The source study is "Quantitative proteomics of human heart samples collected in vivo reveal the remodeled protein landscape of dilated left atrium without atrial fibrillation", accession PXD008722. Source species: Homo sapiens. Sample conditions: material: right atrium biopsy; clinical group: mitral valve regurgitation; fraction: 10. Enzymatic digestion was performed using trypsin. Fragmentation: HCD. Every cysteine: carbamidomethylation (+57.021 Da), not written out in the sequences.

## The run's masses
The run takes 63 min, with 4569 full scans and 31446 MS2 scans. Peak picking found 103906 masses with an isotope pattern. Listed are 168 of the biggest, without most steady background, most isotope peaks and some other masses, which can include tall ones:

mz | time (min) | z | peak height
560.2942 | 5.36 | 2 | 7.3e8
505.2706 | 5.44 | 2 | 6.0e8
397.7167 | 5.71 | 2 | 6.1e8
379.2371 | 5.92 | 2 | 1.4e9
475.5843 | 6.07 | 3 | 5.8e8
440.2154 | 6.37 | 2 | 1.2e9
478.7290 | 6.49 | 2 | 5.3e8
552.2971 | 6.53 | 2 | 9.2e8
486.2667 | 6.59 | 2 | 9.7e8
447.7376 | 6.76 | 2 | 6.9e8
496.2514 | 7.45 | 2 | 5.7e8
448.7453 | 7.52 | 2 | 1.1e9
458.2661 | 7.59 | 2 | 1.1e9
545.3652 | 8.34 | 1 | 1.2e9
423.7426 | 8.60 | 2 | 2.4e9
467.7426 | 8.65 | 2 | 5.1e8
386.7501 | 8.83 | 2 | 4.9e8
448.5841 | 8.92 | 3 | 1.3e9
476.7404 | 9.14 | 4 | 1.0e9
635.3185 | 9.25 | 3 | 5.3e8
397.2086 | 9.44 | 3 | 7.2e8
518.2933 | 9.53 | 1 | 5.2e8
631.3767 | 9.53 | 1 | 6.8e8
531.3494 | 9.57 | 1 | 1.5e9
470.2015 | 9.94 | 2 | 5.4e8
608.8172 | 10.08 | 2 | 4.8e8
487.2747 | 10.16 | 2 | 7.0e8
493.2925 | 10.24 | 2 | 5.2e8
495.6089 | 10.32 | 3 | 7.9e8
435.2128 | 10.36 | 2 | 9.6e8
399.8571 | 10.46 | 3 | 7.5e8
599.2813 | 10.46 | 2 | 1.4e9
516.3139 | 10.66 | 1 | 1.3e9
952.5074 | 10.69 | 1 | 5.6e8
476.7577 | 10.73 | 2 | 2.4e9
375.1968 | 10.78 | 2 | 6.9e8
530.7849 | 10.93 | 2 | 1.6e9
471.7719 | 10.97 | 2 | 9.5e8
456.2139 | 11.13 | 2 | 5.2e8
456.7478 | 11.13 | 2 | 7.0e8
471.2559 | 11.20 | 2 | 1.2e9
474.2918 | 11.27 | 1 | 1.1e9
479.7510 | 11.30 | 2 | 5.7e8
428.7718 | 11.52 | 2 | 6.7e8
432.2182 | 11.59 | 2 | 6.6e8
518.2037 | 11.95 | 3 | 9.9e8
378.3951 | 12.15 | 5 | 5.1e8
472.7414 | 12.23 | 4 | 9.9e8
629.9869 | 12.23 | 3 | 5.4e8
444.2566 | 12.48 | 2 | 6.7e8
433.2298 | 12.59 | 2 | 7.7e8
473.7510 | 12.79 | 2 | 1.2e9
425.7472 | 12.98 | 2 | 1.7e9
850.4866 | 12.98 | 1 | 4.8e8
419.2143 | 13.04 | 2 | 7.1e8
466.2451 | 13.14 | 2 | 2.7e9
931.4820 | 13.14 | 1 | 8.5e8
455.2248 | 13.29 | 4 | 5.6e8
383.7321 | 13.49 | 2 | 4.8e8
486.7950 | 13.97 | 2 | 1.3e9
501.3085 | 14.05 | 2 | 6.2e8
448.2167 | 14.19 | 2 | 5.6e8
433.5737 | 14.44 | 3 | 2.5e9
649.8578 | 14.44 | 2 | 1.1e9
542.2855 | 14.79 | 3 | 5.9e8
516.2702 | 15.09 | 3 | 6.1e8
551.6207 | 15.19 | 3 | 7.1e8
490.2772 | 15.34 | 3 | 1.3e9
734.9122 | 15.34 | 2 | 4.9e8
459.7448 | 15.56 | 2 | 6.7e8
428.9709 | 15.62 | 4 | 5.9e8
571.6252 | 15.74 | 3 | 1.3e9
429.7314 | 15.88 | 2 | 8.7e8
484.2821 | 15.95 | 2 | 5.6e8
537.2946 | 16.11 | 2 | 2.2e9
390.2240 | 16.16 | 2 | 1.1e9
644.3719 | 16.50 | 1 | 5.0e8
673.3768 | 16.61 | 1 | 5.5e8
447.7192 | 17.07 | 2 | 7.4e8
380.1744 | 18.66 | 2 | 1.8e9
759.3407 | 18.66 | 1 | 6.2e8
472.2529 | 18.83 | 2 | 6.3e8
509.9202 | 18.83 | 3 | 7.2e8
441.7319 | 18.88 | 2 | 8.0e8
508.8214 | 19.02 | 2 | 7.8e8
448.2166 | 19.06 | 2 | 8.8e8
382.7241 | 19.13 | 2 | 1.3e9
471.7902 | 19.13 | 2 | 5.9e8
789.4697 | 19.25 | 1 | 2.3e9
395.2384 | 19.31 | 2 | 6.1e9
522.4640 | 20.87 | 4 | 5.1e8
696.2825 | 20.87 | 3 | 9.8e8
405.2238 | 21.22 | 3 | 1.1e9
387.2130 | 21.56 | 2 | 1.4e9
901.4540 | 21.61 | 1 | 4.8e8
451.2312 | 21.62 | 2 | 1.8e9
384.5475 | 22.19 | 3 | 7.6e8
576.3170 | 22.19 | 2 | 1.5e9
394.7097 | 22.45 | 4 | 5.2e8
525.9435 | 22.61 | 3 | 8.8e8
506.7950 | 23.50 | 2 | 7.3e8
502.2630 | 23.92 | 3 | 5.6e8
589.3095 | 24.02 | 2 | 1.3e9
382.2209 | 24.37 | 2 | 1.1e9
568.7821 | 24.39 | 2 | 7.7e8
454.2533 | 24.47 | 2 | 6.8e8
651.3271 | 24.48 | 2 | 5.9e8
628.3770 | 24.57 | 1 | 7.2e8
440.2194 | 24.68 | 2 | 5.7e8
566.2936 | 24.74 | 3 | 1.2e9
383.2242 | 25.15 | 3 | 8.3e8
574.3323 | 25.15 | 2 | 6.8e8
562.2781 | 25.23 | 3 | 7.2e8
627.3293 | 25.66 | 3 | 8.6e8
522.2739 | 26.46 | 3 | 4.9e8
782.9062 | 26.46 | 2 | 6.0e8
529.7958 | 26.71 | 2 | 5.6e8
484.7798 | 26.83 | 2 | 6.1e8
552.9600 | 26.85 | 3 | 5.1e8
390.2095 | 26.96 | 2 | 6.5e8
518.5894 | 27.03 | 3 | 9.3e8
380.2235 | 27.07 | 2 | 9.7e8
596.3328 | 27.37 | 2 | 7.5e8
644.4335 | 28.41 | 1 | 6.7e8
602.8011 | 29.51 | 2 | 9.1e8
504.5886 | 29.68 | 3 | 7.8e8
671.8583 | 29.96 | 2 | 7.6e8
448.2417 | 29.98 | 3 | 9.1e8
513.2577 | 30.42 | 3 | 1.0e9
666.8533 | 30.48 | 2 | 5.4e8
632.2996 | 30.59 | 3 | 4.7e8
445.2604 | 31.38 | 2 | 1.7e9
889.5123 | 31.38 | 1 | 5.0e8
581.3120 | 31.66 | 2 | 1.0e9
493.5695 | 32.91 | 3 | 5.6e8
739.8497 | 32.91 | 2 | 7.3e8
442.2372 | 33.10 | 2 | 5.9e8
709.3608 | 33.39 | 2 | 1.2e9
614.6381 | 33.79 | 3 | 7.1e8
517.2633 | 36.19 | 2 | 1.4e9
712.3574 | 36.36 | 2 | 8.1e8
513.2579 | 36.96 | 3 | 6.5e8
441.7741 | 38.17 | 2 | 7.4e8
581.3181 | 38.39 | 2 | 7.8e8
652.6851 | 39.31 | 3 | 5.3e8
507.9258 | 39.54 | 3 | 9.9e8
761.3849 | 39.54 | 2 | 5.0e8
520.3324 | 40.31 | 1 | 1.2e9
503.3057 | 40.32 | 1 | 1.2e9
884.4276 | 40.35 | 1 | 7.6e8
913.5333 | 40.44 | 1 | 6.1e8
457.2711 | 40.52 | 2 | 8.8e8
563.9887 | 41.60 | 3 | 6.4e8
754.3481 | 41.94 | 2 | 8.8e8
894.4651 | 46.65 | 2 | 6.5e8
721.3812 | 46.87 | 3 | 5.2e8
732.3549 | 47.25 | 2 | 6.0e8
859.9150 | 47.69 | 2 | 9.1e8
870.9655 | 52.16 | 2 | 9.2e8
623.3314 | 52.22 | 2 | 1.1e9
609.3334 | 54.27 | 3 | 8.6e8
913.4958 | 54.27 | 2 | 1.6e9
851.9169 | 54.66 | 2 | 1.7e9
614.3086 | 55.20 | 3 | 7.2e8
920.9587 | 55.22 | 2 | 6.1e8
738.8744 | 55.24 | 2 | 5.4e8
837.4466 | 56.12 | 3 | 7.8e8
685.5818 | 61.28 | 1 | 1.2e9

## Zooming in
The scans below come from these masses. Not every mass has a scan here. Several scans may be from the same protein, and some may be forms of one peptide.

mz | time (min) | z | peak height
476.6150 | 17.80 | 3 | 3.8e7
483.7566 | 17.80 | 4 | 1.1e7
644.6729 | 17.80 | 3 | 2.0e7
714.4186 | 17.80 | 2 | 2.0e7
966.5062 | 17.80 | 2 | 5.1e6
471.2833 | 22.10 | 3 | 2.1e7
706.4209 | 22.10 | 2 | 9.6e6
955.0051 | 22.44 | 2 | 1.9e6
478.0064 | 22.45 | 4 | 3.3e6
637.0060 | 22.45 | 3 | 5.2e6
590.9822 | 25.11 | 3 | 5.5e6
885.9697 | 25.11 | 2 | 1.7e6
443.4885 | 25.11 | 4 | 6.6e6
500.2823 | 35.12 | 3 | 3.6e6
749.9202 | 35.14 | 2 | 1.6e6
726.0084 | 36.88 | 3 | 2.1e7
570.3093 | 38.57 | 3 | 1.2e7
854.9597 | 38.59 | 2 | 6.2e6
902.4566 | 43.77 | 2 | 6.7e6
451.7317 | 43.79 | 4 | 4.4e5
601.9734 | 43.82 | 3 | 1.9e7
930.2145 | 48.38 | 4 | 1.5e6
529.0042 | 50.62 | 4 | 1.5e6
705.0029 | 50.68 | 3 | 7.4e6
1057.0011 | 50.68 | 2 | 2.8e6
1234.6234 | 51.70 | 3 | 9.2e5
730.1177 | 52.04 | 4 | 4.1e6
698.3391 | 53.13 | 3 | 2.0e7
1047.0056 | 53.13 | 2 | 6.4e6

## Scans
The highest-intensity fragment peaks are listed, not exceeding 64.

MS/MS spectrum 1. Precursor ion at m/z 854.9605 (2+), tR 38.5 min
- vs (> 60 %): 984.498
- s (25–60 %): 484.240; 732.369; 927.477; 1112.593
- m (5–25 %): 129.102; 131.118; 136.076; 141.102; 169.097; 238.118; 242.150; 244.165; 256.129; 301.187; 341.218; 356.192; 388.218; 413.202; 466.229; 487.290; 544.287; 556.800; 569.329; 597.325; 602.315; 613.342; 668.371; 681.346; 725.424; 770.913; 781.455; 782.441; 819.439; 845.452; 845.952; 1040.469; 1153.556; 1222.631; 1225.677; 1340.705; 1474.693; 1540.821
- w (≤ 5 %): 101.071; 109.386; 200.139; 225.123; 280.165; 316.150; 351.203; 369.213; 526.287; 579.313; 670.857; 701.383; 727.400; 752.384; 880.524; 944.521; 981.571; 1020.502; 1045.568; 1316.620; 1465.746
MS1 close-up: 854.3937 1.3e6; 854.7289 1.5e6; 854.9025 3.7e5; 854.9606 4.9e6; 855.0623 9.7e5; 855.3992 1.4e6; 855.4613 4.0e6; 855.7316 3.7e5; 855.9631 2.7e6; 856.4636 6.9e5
Putative IDs:
1. APSLDIKGPEVDVSGPK [very strong]
From: Neuroblast differentiation-associated protein AHNAK (AHNAK, Q09666)
Matched peaks:
y1-H2O 129.102
a2 141.102
b2 169.097
b3-H2O 238.118
y2 244.165
b3 256.129
y3 301.187
internal SLD 316.150
a4 341.218
b4-H2O 351.203
b4 369.213
y4 388.218
internal PSLD 413.202
b5-H2O 466.229
b5 484.240
y5 487.290
internal PSLDI 526.287
y11²⁺ 556.800
a6 569.329
b6-H2O 579.313
b6 597.325
y6 602.315
y12²⁺ 613.342
y13²⁺ 670.857
y7 701.383
b7 725.424
y14²⁺ 727.400
y15²⁺ 770.913
b8 782.441
y16²⁺ 819.439
precursor-H2O²⁺ 845.952
y9 927.477
y10 984.498
y11 1112.593
b12 1222.631
y12 1225.677
y13 1340.705
b15 1465.746
y15 1540.821
Likely interfering peptide: IQNLDQSCQGTYICQAHGPWGK (3+, m/z 854.39): b2 242.150, b3 356.192, y5 544.287, y6 681.346, y7 752.384, y9 1040.469, y10 1153.556, y11 1316.620, y13 1474.693

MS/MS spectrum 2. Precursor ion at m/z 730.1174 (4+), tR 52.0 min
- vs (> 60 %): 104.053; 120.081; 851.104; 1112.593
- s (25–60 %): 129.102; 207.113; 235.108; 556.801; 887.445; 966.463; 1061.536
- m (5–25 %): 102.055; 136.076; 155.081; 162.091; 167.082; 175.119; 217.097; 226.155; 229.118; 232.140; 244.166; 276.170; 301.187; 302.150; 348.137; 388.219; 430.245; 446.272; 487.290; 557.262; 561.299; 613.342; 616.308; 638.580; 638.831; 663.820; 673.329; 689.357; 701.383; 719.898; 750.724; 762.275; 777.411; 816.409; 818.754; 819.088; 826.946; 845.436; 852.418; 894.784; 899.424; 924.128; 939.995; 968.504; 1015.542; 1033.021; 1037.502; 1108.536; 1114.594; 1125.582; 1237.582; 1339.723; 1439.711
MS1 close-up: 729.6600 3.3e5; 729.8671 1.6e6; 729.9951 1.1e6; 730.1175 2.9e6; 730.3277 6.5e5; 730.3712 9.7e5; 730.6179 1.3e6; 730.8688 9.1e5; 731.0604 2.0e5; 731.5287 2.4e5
Putative IDs:
1. FSMPGFKGEGPEVDVNLPKADVDVSGPK with an M+1 precursor [very strong]
From: Neuroblast differentiation-associated protein AHNAK (AHNAK, Q09666)
Matched peaks:
E immonium 102.055
M immonium 104.053
F immonium 120.081
y1-H2O 129.102
internal PG 155.081
a2 207.113
b2-H2O 217.097
y2-H2O 226.155
internal EV 229.118
b2 235.108
y2 244.166
internal FK 276.170
y3 301.187
internal PGF 302.150
b3-H2O 348.137
y4 388.219
internal PGFK 430.245
y5 487.290
y11²⁺ 556.801
y12²⁺ 613.342
internal PGFKGE 616.308
y25⁴⁺ 638.580
y25⁴⁺ M+1 638.831
y7 701.383
y14²⁺ 719.898
y22³⁺ 750.724
y15²⁺ 777.411
y8 816.409
y24³⁺ 818.754
y24³⁺ M+1 819.088
y16²⁺ 826.946
y25³⁺ 851.104
y9 887.445
y26³⁺ 894.784
y18²⁺ 939.995
y19²⁺ 968.504
y10 1015.542
y20²⁺ 1033.021
y21²⁺ 1061.536
b21²⁺ 1108.536
y11 1112.593
y22²⁺ 1125.582
y13 1339.723

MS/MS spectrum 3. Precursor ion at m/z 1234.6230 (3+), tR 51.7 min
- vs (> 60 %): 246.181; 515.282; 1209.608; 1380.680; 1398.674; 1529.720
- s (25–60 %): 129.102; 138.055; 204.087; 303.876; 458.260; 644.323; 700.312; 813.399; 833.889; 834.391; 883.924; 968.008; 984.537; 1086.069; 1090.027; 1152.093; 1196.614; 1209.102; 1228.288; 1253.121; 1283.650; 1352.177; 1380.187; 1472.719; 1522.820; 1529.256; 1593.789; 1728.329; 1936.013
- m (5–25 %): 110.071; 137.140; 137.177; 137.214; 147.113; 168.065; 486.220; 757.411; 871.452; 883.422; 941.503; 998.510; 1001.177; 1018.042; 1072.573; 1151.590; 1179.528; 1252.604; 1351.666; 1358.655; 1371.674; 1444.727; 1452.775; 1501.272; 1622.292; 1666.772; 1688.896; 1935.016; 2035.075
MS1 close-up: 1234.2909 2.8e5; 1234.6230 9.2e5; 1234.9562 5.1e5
Putative IDs:
1. LEGGEVDLKGPKVEAPSLDVHMDSPDINIEGPDVK with an M+2 precursor [very strong]
From: Neuroblast differentiation-associated protein AHNAK (AHNAK, Q09666)
Matched peaks:
H immonium 110.071
y1-H2O 129.102
y1 147.113
y2 246.181
y4 458.260
b5 486.220
y5 515.282
y6 644.323
b7 700.312
y7 757.411
b8 813.399
y15²⁺ 833.889
y15²⁺ M+1 834.391
y8 871.452
y16²⁺ 883.422
y16²⁺ M+1 883.924
b9 941.503
b19²⁺ 968.008
y9 984.537
b10 998.510
b21²⁺ 1086.069
b22²⁺ 1151.590
b22²⁺ M+1 1152.093
y11 1196.614
b23²⁺ 1209.102
b23²⁺ M+1 1209.608
precursor-NH3³⁺ 1228.288
b24²⁺ 1252.604
y12 1283.650
y25²⁺ 1351.666
y25²⁺ M+1 1352.177
b26²⁺ 1358.655
y26-NH3²⁺ 1371.674
y26²⁺ 1380.187
y13-H2O 1380.680
y13 1398.674
b15 1522.820
y14 1529.720
y15 1666.772
b17-H2O 1688.896
b19 1935.016
b19 M+1 1936.013

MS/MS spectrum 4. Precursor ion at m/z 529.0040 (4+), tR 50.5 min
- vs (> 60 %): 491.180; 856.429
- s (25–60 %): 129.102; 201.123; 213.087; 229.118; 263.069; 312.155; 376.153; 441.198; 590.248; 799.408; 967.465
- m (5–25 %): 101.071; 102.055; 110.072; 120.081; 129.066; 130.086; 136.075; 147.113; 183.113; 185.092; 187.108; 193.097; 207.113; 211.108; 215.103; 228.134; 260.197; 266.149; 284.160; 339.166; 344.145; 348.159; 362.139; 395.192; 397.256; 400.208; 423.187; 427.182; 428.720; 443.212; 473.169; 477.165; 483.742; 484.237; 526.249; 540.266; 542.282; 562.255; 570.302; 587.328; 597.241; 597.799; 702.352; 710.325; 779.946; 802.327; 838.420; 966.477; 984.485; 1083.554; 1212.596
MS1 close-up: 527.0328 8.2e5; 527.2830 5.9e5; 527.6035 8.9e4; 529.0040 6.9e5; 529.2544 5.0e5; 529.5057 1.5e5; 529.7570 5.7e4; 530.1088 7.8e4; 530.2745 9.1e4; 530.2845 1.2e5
Putative IDs:
1. M(ox)DIDVPDVEVQGPDW(kyn)HLK [strong]
From: Neuroblast differentiation-associated protein AHNAK (AHNAK, Q09666)
Matched peaks:
Q immonium 101.071
E immonium 102.055
H immonium 110.072
y1-H2O 129.102
y1-NH3 130.086
y1 147.113
internal PD-CO 185.092
internal DV-CO 187.108
internal DI-CO 201.123
internal PD 213.087
internal DV 215.103
internal VQ 228.134
internal DI 229.118
y2 260.197
b2 263.069
b3-CH4SO 312.155
internal DID 344.145
a3 348.159
b3 376.153
y3 397.256
y6²⁺ 400.208
b4-CH4SO 427.182
y7²⁺ 428.720
internal PDVE 441.198
internal DIDV 443.212
b4-H2O 473.169
y8-H2O²⁺ 483.742
y8-NH3²⁺ 484.237
b4 491.180
b5-CH4SO 526.249
internal PDVEV 540.266
y9²⁺ 542.282
a5 562.255
y4-NH3 570.302
y4 587.328
b5 590.248
y10-H2O²⁺ 597.799
y5 702.352
y6 799.408
b7 802.327
y7-H2O 838.420
y7 856.429
y8-H2O 966.477
y8-NH3 967.465
y8 984.485
y9 1083.554
y10 1212.596

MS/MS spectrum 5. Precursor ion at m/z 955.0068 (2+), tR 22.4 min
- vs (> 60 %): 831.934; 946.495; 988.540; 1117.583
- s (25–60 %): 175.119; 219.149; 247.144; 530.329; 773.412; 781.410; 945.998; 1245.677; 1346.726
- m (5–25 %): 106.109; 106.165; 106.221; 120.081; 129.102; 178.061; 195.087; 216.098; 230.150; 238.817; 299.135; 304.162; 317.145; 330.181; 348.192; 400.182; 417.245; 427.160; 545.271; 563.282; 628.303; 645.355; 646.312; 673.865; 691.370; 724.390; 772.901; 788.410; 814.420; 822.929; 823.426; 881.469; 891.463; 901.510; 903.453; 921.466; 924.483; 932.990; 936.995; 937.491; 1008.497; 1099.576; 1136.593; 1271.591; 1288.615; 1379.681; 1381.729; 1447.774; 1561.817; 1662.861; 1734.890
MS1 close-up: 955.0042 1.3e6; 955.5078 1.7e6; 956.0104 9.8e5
Putative IDs:
1. FVTNTTKESKQDLLER [very strong]
From: Haloacid dehalogenase-like hydrolase domain-containing protein 2 (HDHD2, Q9H0R4)
Matched peaks:
F immonium 120.081
y1 175.119
internal TN 216.098
a2 219.149
internal TK 230.150
b2 247.144
internal TNT-H2O 299.135
y2 304.162
internal TNT 317.145
b3-H2O 330.181
b3 348.192
y3 417.245
y4 530.329
b5-H2O 545.271
b5 563.282
y5 645.355
b6-H2O 646.312
y11²⁺ 673.865
y12²⁺ 724.390
y13-NH3²⁺ 772.901
y6 773.412
y13²⁺ 781.410
y14-H2O²⁺ 822.929
y14-NH3²⁺ 823.426
y14²⁺ 831.934
y15²⁺ 881.469
y7 901.510
b8-H2O 903.453
b8 921.466
precursor-H2O²⁺ 945.998
precursor-NH3²⁺ 946.495
y8 988.540
b9 1008.497
y9-H2O 1099.576
y9 1117.583
b10 1136.593
y10 1245.677
y11 1346.726
b12 1379.681
y12 1447.774
y13 1561.817
y14 1662.861
b15 1734.890

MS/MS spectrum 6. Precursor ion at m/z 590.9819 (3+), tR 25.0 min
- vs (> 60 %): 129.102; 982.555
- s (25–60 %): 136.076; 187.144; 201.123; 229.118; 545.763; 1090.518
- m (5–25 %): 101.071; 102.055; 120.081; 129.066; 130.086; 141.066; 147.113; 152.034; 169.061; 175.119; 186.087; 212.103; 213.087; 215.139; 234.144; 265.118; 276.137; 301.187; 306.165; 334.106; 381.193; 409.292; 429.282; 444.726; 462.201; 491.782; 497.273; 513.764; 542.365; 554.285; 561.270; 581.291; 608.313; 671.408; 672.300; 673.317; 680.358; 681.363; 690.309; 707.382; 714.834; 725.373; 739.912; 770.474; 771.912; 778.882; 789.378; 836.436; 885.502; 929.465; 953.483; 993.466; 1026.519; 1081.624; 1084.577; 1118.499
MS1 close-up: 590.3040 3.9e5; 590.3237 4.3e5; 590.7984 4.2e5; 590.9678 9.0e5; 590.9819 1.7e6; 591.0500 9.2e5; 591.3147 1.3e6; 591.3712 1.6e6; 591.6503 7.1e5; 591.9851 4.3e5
Putative IDs:
1. VEGEM(ox)KVPDVEIKGPK [very strong]
From: Neuroblast differentiation-associated protein AHNAK (AHNAK, Q09666)
Matched peaks:
E immonium 102.055
y1-H2O 129.102
y1-NH3 130.086
y1 147.113
a2 201.123
b2 229.118
y3 301.187
internal GEM(ox) 334.106
y4 429.282
internal GEM(ox)K 462.201
y9²⁺ 491.782
y5 542.365
internal PDVEI 554.285
y6 671.408
b6-H2O 672.300
b6 690.309
y14-CH4SO²⁺ 739.912
y7 770.474
y14²⁺ 771.912
b7 789.378
y15²⁺ 836.436
y8 885.502
y9 982.555
y10 1081.624

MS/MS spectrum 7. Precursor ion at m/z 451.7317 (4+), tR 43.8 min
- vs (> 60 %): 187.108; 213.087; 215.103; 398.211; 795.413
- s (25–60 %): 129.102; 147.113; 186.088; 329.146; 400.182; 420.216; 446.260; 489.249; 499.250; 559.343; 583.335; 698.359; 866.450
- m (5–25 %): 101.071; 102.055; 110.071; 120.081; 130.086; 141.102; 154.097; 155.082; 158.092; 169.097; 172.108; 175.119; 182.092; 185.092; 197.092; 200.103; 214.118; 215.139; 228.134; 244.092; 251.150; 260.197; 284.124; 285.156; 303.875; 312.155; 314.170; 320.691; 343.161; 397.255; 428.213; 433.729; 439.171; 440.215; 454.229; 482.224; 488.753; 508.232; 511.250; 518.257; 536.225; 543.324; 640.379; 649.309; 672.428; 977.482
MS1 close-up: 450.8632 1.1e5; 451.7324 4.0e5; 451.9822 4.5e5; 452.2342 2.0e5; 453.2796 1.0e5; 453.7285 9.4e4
Putative IDs:
1. VDVNAPDVQAPDWHLK [very strong]
From: Neuroblast differentiation-associated protein AHNAK (AHNAK, Q09666)
Matched peaks:
Q immonium 101.071
H immonium 110.071
y1-H2O 129.102
y1-NH3 130.086
internal AP-CO 141.102
y1 147.113
internal NA-CO 158.092
internal AP 169.097
internal QA-CO 172.108
internal PD-CO 185.092
internal NA 186.088
a2 187.108
b2-H2O 197.092
internal QA 200.103
internal PD 213.087
internal VN 214.118
b2 215.103
internal VQ 228.134
internal HL 251.150
y2 260.197
internal APD 284.124
internal VNA 285.156
internal PDV 312.155
b3 314.170
internal DVN 329.146
internal DVQ 343.161
y3 397.255
y6²⁺ 398.211
internal DVNA 400.182
b4 428.213
y7²⁺ 433.729
internal DWH 439.171
internal PDVQ 440.215
b5-NH3 482.224
y8-H2O²⁺ 488.753
y8-NH3²⁺ 489.249
b5 499.250
internal PDVQA 511.250
internal PDWH 536.225
y4 583.335
internal PDWHL 649.309
y5 698.359
y6 795.413
y7 866.450
y8-NH3 977.482

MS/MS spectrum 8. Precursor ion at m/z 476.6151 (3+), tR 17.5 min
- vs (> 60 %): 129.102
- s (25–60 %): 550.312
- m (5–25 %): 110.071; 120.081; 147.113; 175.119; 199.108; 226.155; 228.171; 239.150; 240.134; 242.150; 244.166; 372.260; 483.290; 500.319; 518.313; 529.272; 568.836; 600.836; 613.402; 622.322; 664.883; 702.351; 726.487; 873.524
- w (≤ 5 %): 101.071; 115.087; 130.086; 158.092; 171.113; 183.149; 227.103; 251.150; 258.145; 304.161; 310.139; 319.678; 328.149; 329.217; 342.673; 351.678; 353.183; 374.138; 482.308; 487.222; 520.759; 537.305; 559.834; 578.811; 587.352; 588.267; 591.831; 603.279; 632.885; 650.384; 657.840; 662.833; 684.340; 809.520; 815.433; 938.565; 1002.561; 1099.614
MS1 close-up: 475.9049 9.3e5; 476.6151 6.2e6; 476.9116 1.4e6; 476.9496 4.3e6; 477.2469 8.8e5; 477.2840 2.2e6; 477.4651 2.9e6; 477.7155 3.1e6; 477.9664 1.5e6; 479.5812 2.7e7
Putative IDs:
1. VKTPEM(ox)IIQKPK [very strong]
From: Neuroblast differentiation-associated protein AHNAK (AHNAK, Q09666)
Matched peaks:
Q immonium 101.071
y1-H2O 129.102
y1-NH3 130.086
y1 147.113
internal TP-CO 171.113
internal TP 199.108
y2-H2O 226.155
internal PE 227.103
b2 228.171
y4-NH3²⁺ 242.150
y2 244.166
internal TPE-H2O 310.139
internal TPE 328.149
b3 329.217
b6-H2O²⁺ 342.673
b6²⁺ 351.678
y3 372.260
internal PEM(ox) 374.138
y4-H2O 482.308
y4-NH3 483.290
internal PEM(ox)I 487.222
y4 500.319
y9-CH4SO²⁺ 518.313
b5-H2O 537.305
y9²⁺ 550.312
y10-CH4SO²⁺ 568.836
y10-H2O²⁺ 591.831
y10²⁺ 600.836
y5 613.402
y11-CH4SO²⁺ 632.885
y11²⁺ 664.883
b6-H2O 684.340
b6 702.351
y6 726.487
y7-CH4SO 809.520
b7 815.433
y7 873.524
y8-CH4SO 938.565
y8 1002.561
y9 1099.614

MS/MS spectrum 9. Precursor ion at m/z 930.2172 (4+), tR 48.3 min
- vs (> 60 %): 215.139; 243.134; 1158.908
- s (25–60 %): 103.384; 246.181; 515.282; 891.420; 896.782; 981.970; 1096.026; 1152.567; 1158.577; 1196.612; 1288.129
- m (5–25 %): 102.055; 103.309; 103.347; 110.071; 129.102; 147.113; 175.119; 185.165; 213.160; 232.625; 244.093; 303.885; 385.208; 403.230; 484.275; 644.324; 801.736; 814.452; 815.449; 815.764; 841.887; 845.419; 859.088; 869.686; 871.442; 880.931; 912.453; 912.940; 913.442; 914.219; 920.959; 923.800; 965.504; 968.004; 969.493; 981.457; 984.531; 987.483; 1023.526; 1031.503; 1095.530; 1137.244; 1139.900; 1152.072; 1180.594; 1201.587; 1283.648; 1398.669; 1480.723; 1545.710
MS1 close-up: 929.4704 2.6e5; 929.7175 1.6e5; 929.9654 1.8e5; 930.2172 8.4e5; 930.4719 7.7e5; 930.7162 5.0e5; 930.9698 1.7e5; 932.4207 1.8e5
Putative IDs:
1. LEGGEVDLKGPKVEAPSLDVHM(ox)DSPDINIEGPDVK with an M+2 precursor [strong]
From: Neuroblast differentiation-associated protein AHNAK (AHNAK, Q09666)
Matched peaks:
E immonium 102.055
H immonium 110.071
y1-H2O 129.102
y1 147.113
a2 215.139
b2 243.134
internal EGG 244.093
y2 246.181
y5 515.282
y6 644.324
y15²⁺ 841.887
y8 871.442
y16²⁺ 891.420
b19²⁺ 968.004
y9 984.531
y33³⁺ 1158.577
y33³⁺ M+1 1158.908
y11 1196.612
y34³⁺ 1201.587
y12 1283.648
y13 1398.669
y14 1545.710

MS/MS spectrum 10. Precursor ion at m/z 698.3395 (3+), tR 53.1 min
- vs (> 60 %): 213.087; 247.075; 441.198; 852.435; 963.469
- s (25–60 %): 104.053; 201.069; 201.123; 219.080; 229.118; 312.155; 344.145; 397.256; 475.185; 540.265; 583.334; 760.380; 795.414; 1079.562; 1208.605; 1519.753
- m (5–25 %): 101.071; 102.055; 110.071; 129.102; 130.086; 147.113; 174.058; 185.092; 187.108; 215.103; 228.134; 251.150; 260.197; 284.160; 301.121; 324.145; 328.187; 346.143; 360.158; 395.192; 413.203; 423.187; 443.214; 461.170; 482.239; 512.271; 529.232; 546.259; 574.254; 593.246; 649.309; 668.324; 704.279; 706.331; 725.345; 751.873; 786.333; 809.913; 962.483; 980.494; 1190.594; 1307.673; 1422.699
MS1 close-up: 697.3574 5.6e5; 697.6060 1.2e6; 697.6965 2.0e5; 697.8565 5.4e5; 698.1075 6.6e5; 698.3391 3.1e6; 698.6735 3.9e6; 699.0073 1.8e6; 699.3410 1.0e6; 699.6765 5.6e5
Against scan 4, this peptide measures about 19.99 Da lighter. The peaks in common include scan 4's y1, y2 and y3.
Putative IDs:
1. MDIDVPDVEVQGPDWHLK [very strong]
From: Neuroblast differentiation-associated protein AHNAK (AHNAK, Q09666)
Matched peaks:
Q immonium 101.071
E immonium 102.055
M immonium 104.053
H immonium 110.071
y1-H2O 129.102
y1-NH3 130.086
y1 147.113
internal PD-CO 185.092
internal DV-CO 187.108
internal DI-CO 201.123
internal PD 213.087
internal DV 215.103
a2 219.080
internal VQ 228.134
internal DI 229.118
b2 247.075
internal HL 251.150
y2 260.197
internal DVP 312.155
internal WH 324.145
internal IDV 328.187
internal DID 344.145
b3 360.158
y3 397.256
internal PDVE 441.198
internal DIDV 443.214
b4 475.185
y8-NH3²⁺ 482.239
internal PDVEV 540.265
a5 546.259
b5 574.254
y4 583.334
internal PDWHL 649.309
internal PDVEVQ 668.324
y13-NH3²⁺ 751.873
y13²⁺ 760.380
b7 786.333
y6 795.414
y14²⁺ 809.913
y7 852.435
y8-H2O 962.483
y8-NH3 963.469
y8 980.494
y9 1079.562
y10-H2O 1190.594
y10 1208.605
y11 1307.673
y12 1422.699
y13 1519.753

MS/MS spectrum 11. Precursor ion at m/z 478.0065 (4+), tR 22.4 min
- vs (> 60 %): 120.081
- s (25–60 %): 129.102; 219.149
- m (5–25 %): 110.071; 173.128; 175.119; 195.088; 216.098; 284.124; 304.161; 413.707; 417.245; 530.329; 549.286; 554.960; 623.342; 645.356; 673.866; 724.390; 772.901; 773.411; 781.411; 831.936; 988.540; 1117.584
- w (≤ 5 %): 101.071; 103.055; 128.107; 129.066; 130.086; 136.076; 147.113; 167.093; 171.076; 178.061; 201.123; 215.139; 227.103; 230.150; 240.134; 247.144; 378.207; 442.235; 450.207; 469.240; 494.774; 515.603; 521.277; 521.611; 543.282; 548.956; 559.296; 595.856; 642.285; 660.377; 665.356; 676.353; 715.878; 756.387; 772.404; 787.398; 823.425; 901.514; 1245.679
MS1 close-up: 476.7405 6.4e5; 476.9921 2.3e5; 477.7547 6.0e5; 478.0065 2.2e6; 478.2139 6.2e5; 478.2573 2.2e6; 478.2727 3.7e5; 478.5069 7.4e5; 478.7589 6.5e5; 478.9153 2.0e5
The same neutral mass as scan 5, in a different charge state and at about the same time. The peaks in common include that scan's y7, y8, y9, y10, y11²⁺, y12²⁺, y13²⁺ and y14²⁺.
Putative IDs:
1. FVTNTTKESKQDLLER [very strong]
From: Haloacid dehalogenase-like hydrolase domain-containing protein 2 (HDHD2, Q9H0R4)
Matched peaks:
Q immonium 101.071
F immonium 120.081
internal VT-CO 173.128
y1 175.119
internal VT 201.123
internal TN 216.098
a2 219.149
internal TK 230.150
b2 247.144
y2 304.161
y6-H2O²⁺ 378.207
y3 417.245
y8²⁺ 494.774
y13³⁺ 521.277
y13³⁺ M+1 521.611
y4 530.329
y14³⁺ 554.960
y9²⁺ 559.296
y10²⁺ 623.342
y5 645.356
y11-NH3²⁺ 665.356
y11²⁺ 673.866
y12-NH3²⁺ 715.878
y12²⁺ 724.390
y6-NH3 756.387
y13-H2O²⁺ 772.404
y13-NH3²⁺ 772.901
y6 773.411
y13²⁺ 781.411
y14-NH3²⁺ 823.425
y14²⁺ 831.936
y7 901.514
y8 988.540
y9 1117.584
y10 1245.679

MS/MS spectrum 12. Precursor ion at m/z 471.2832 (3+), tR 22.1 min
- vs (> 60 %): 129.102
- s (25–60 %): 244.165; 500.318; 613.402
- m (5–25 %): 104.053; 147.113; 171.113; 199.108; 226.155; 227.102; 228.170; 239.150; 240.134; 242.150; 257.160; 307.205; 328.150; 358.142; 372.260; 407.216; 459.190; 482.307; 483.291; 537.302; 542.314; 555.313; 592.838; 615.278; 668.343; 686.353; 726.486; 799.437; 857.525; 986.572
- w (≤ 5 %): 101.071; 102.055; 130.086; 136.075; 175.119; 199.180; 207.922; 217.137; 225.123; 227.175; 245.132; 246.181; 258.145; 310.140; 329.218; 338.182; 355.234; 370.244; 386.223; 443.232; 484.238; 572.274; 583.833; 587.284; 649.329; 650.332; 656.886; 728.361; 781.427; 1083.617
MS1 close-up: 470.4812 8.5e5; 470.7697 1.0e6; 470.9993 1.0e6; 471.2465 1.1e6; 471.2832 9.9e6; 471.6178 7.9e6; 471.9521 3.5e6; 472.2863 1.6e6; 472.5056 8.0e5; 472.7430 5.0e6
Relative to scan 8, this peptide measures about 16.00 Da lighter. Shared peaks include that scan's b2, b3, y1, y2, y3, y4, y5 and y6. Moved by the same mass: scan 8's b6 to 686.353, b7 to 799.437, y7 to 857.525, y8 to 986.572, y9 to 1083.617.
Putative IDs:
1. VKTPEMIIQKPK [very strong]
From: Neuroblast differentiation-associated protein AHNAK (AHNAK, Q09666)
Matched peaks:
Q immonium 101.071
E immonium 102.055
M immonium 104.053
y1-H2O 129.102
y1-NH3 130.086
y1 147.113
internal TP-CO 171.113
internal TP 199.108
internal II-CO 199.180
internal MI-CO 217.137
y2-H2O 226.155
internal PE 227.102
internal II 227.175
b2 228.170
y4-NH3²⁺ 242.150
y2 244.165
internal MI 245.132
internal QK 257.160
y5²⁺ 307.205
internal TPE-H2O 310.140
internal TPE 328.150
b3 329.218
y3-NH3 355.234
internal PEM 358.142
internal IQK 370.244
y3 372.260
internal TPEM 459.190
y4-H2O 482.307
y4-NH3 483.291
y4 500.318
b5-H2O 537.302
y9²⁺ 542.314
b5 555.313
y10-H2O²⁺ 583.833
y10²⁺ 592.838
y5 613.402
y11²⁺ 656.886
b6-H2O 668.343
b6 686.353
y6 726.486
b7-H2O 781.427
b7 799.437
y7 857.525
y8 986.572
y9 1083.617

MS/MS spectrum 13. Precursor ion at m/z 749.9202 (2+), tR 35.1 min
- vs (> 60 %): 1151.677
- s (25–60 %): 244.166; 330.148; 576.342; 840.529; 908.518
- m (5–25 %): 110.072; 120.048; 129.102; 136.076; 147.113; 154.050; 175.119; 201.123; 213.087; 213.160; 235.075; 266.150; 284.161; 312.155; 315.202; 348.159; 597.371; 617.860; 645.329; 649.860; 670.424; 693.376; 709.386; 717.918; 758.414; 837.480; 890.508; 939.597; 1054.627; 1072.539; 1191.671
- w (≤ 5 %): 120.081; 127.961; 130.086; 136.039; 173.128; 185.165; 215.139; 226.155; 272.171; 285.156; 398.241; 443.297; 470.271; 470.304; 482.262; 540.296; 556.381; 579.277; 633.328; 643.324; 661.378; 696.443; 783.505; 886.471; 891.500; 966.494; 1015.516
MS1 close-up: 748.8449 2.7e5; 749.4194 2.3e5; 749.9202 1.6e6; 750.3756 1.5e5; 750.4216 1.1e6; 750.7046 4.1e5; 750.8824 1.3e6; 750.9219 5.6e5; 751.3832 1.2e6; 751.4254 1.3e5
Putative IDs:
1. ISM(ox)PDVGLNLKAPK [very strong]
From: Neuroblast differentiation-associated protein AHNAK (AHNAK, Q09666)
Matched peaks:
y1-H2O 129.102
y1-NH3 130.086
y1 147.113
a2 173.128
b2 201.123
internal PD 213.087
y2-H2O 226.155
internal SM(ox) 235.075
y2 244.166
b3-CH4SO 284.161
internal GLN 285.156
internal PDV 312.155
y3 315.202
b3-H2O 330.148
b3 348.159
internal GLNL 398.241
y4 443.297
y9²⁺ 470.304
internal PDVGL 482.262
y5 556.381
y11²⁺ 576.342
y12-CH4SO²⁺ 617.860
y12²⁺ 649.860
y13-CH4SO²⁺ 661.378
y6 670.424
y13²⁺ 693.376
precursor-CH4SO²⁺ 717.918
y7 783.505
y8 840.529
y9 939.597
y10 1054.627
y11 1151.677
b12-CH4SO 1191.671

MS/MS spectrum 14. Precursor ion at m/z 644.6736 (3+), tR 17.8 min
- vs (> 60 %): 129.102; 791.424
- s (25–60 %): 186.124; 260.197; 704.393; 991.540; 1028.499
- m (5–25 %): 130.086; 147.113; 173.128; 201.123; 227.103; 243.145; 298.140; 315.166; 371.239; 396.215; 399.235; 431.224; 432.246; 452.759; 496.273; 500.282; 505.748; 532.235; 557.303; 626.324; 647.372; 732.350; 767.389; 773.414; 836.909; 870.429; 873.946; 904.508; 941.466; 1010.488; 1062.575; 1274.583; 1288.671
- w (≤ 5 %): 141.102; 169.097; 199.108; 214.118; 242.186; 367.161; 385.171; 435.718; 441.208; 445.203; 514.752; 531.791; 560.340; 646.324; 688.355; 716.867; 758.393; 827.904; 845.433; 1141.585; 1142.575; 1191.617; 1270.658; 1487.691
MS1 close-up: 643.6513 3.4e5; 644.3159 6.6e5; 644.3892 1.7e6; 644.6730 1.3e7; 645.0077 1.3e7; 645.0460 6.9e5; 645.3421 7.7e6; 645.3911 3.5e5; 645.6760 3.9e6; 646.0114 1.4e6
Putative IDs:
1. GKGGVTGSPEASISGSKGDLK [very strong]
From: Neuroblast differentiation-associated protein AHNAK (AHNAK, Q09666)
Matched peaks:
y1-H2O 129.102
y1-NH3 130.086
y1 147.113
b2-NH3 169.097
internal VT-CO 173.128
b2 186.124
internal PE-CO 199.108
internal VT 201.123
internal GGV 214.118
internal PE 227.103
y2-H2O 242.186
b3 243.145
y2 260.197
internal PEA 298.140
internal GGVT 315.166
a5 371.239
internal SPEA 385.171
y8²⁺ 396.215
b5 399.235
y4 432.246
b10²⁺ 435.718
y9²⁺ 452.759
y10²⁺ 496.273
b6 500.282
b12-H2O²⁺ 505.748
b12²⁺ 514.752
y11²⁺ 531.791
b7 557.303
y5 560.340
b8-H2O 626.324
y6 647.372
y14²⁺ 688.355
y7 704.393
y15²⁺ 716.867
y16²⁺ 767.389
y8-H2O 773.414
y8 791.424
b19-H2O²⁺ 827.904
b19²⁺ 836.909
y18²⁺ 845.433
b10 870.429
y19²⁺ 873.946
y9 904.508
b11 941.466
y10 991.540
b12-H2O 1010.488
b12 1028.499
y11 1062.575
b13 1141.585
y12 1191.617
y13-H2O 1270.658
y13 1288.671

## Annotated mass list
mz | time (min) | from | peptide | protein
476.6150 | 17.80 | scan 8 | VKTPEM(ox)IIQKPK | AHNAK
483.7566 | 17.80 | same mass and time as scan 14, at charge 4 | GKGGVTGSPEASISGSKGDLK | AHNAK
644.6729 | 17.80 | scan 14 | GKGGVTGSPEASISGSKGDLK | AHNAK
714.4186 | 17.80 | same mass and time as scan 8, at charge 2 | VKTPEM(ox)IIQKPK | AHNAK
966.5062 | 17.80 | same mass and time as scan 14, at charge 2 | GKGGVTGSPEASISGSKGDLK | AHNAK
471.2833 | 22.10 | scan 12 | VKTPEMIIQKPK | AHNAK
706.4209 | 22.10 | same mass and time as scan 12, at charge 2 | VKTPEMIIQKPK | AHNAK
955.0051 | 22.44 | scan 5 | FVTNTTKESKQDLLER | HDHD2
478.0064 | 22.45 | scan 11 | FVTNTTKESKQDLLER | HDHD2
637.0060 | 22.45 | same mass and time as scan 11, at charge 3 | FVTNTTKESKQDLLER | HDHD2
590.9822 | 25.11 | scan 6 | VEGEM(ox)KVPDVEIKGPK | AHNAK
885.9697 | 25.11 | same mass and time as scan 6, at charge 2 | VEGEM(ox)KVPDVEIKGPK | AHNAK
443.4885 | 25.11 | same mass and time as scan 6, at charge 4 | VEGEM(ox)KVPDVEIKGPK | AHNAK
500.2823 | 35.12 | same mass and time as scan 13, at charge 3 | ISM(ox)PDVGLNLKAPK | AHNAK
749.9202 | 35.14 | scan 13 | ISM(ox)PDVGLNLKAPK | AHNAK
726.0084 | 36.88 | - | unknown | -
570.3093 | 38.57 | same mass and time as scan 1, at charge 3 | APSLDIKGPEVDVSGPK | AHNAK
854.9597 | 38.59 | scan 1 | APSLDIKGPEVDVSGPK | AHNAK
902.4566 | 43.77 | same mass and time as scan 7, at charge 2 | VDVNAPDVQAPDWHLK | AHNAK
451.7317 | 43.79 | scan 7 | VDVNAPDVQAPDWHLK | AHNAK
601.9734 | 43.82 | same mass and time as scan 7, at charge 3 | VDVNAPDVQAPDWHLK | AHNAK
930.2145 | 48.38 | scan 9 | LEGGEVDLKGPKVEAPSLDVHM(ox)DSPDINIEGPDVK with an M+2 precursor | AHNAK
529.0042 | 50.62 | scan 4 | M(ox)DIDVPDVEVQGPDW(kyn)HLK | AHNAK
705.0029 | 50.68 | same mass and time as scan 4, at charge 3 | M(ox)DIDVPDVEVQGPDW(kyn)HLK | AHNAK
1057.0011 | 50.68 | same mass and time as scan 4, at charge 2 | M(ox)DIDVPDVEVQGPDW(kyn)HLK | AHNAK
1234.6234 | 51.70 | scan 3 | LEGGEVDLKGPKVEAPSLDVHMDSPDINIEGPDVK with an M+2 precursor | AHNAK
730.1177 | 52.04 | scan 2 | FSMPGFKGEGPEVDVNLPKADVDVSGPK with an M+1 precursor | AHNAK
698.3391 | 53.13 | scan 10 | MDIDVPDVEVQGPDWHLK | AHNAK
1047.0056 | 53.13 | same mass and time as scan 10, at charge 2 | MDIDVPDVEVQGPDWHLK | AHNAK

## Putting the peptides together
- Scans 1, 2, 3, 4, 6, 7, 8, 9, 10, 12, 13 and 14: 9 peptides of Neuroblast differentiation-associated protein AHNAK (AHNAK, Q09666). These scans cover residues 488-499, 859-876, 1220-1235, 1579-1592, 2251-2278, 2494-2509, 3324-3340, 4937-4971 and 5724-5744 of its 5890 residues.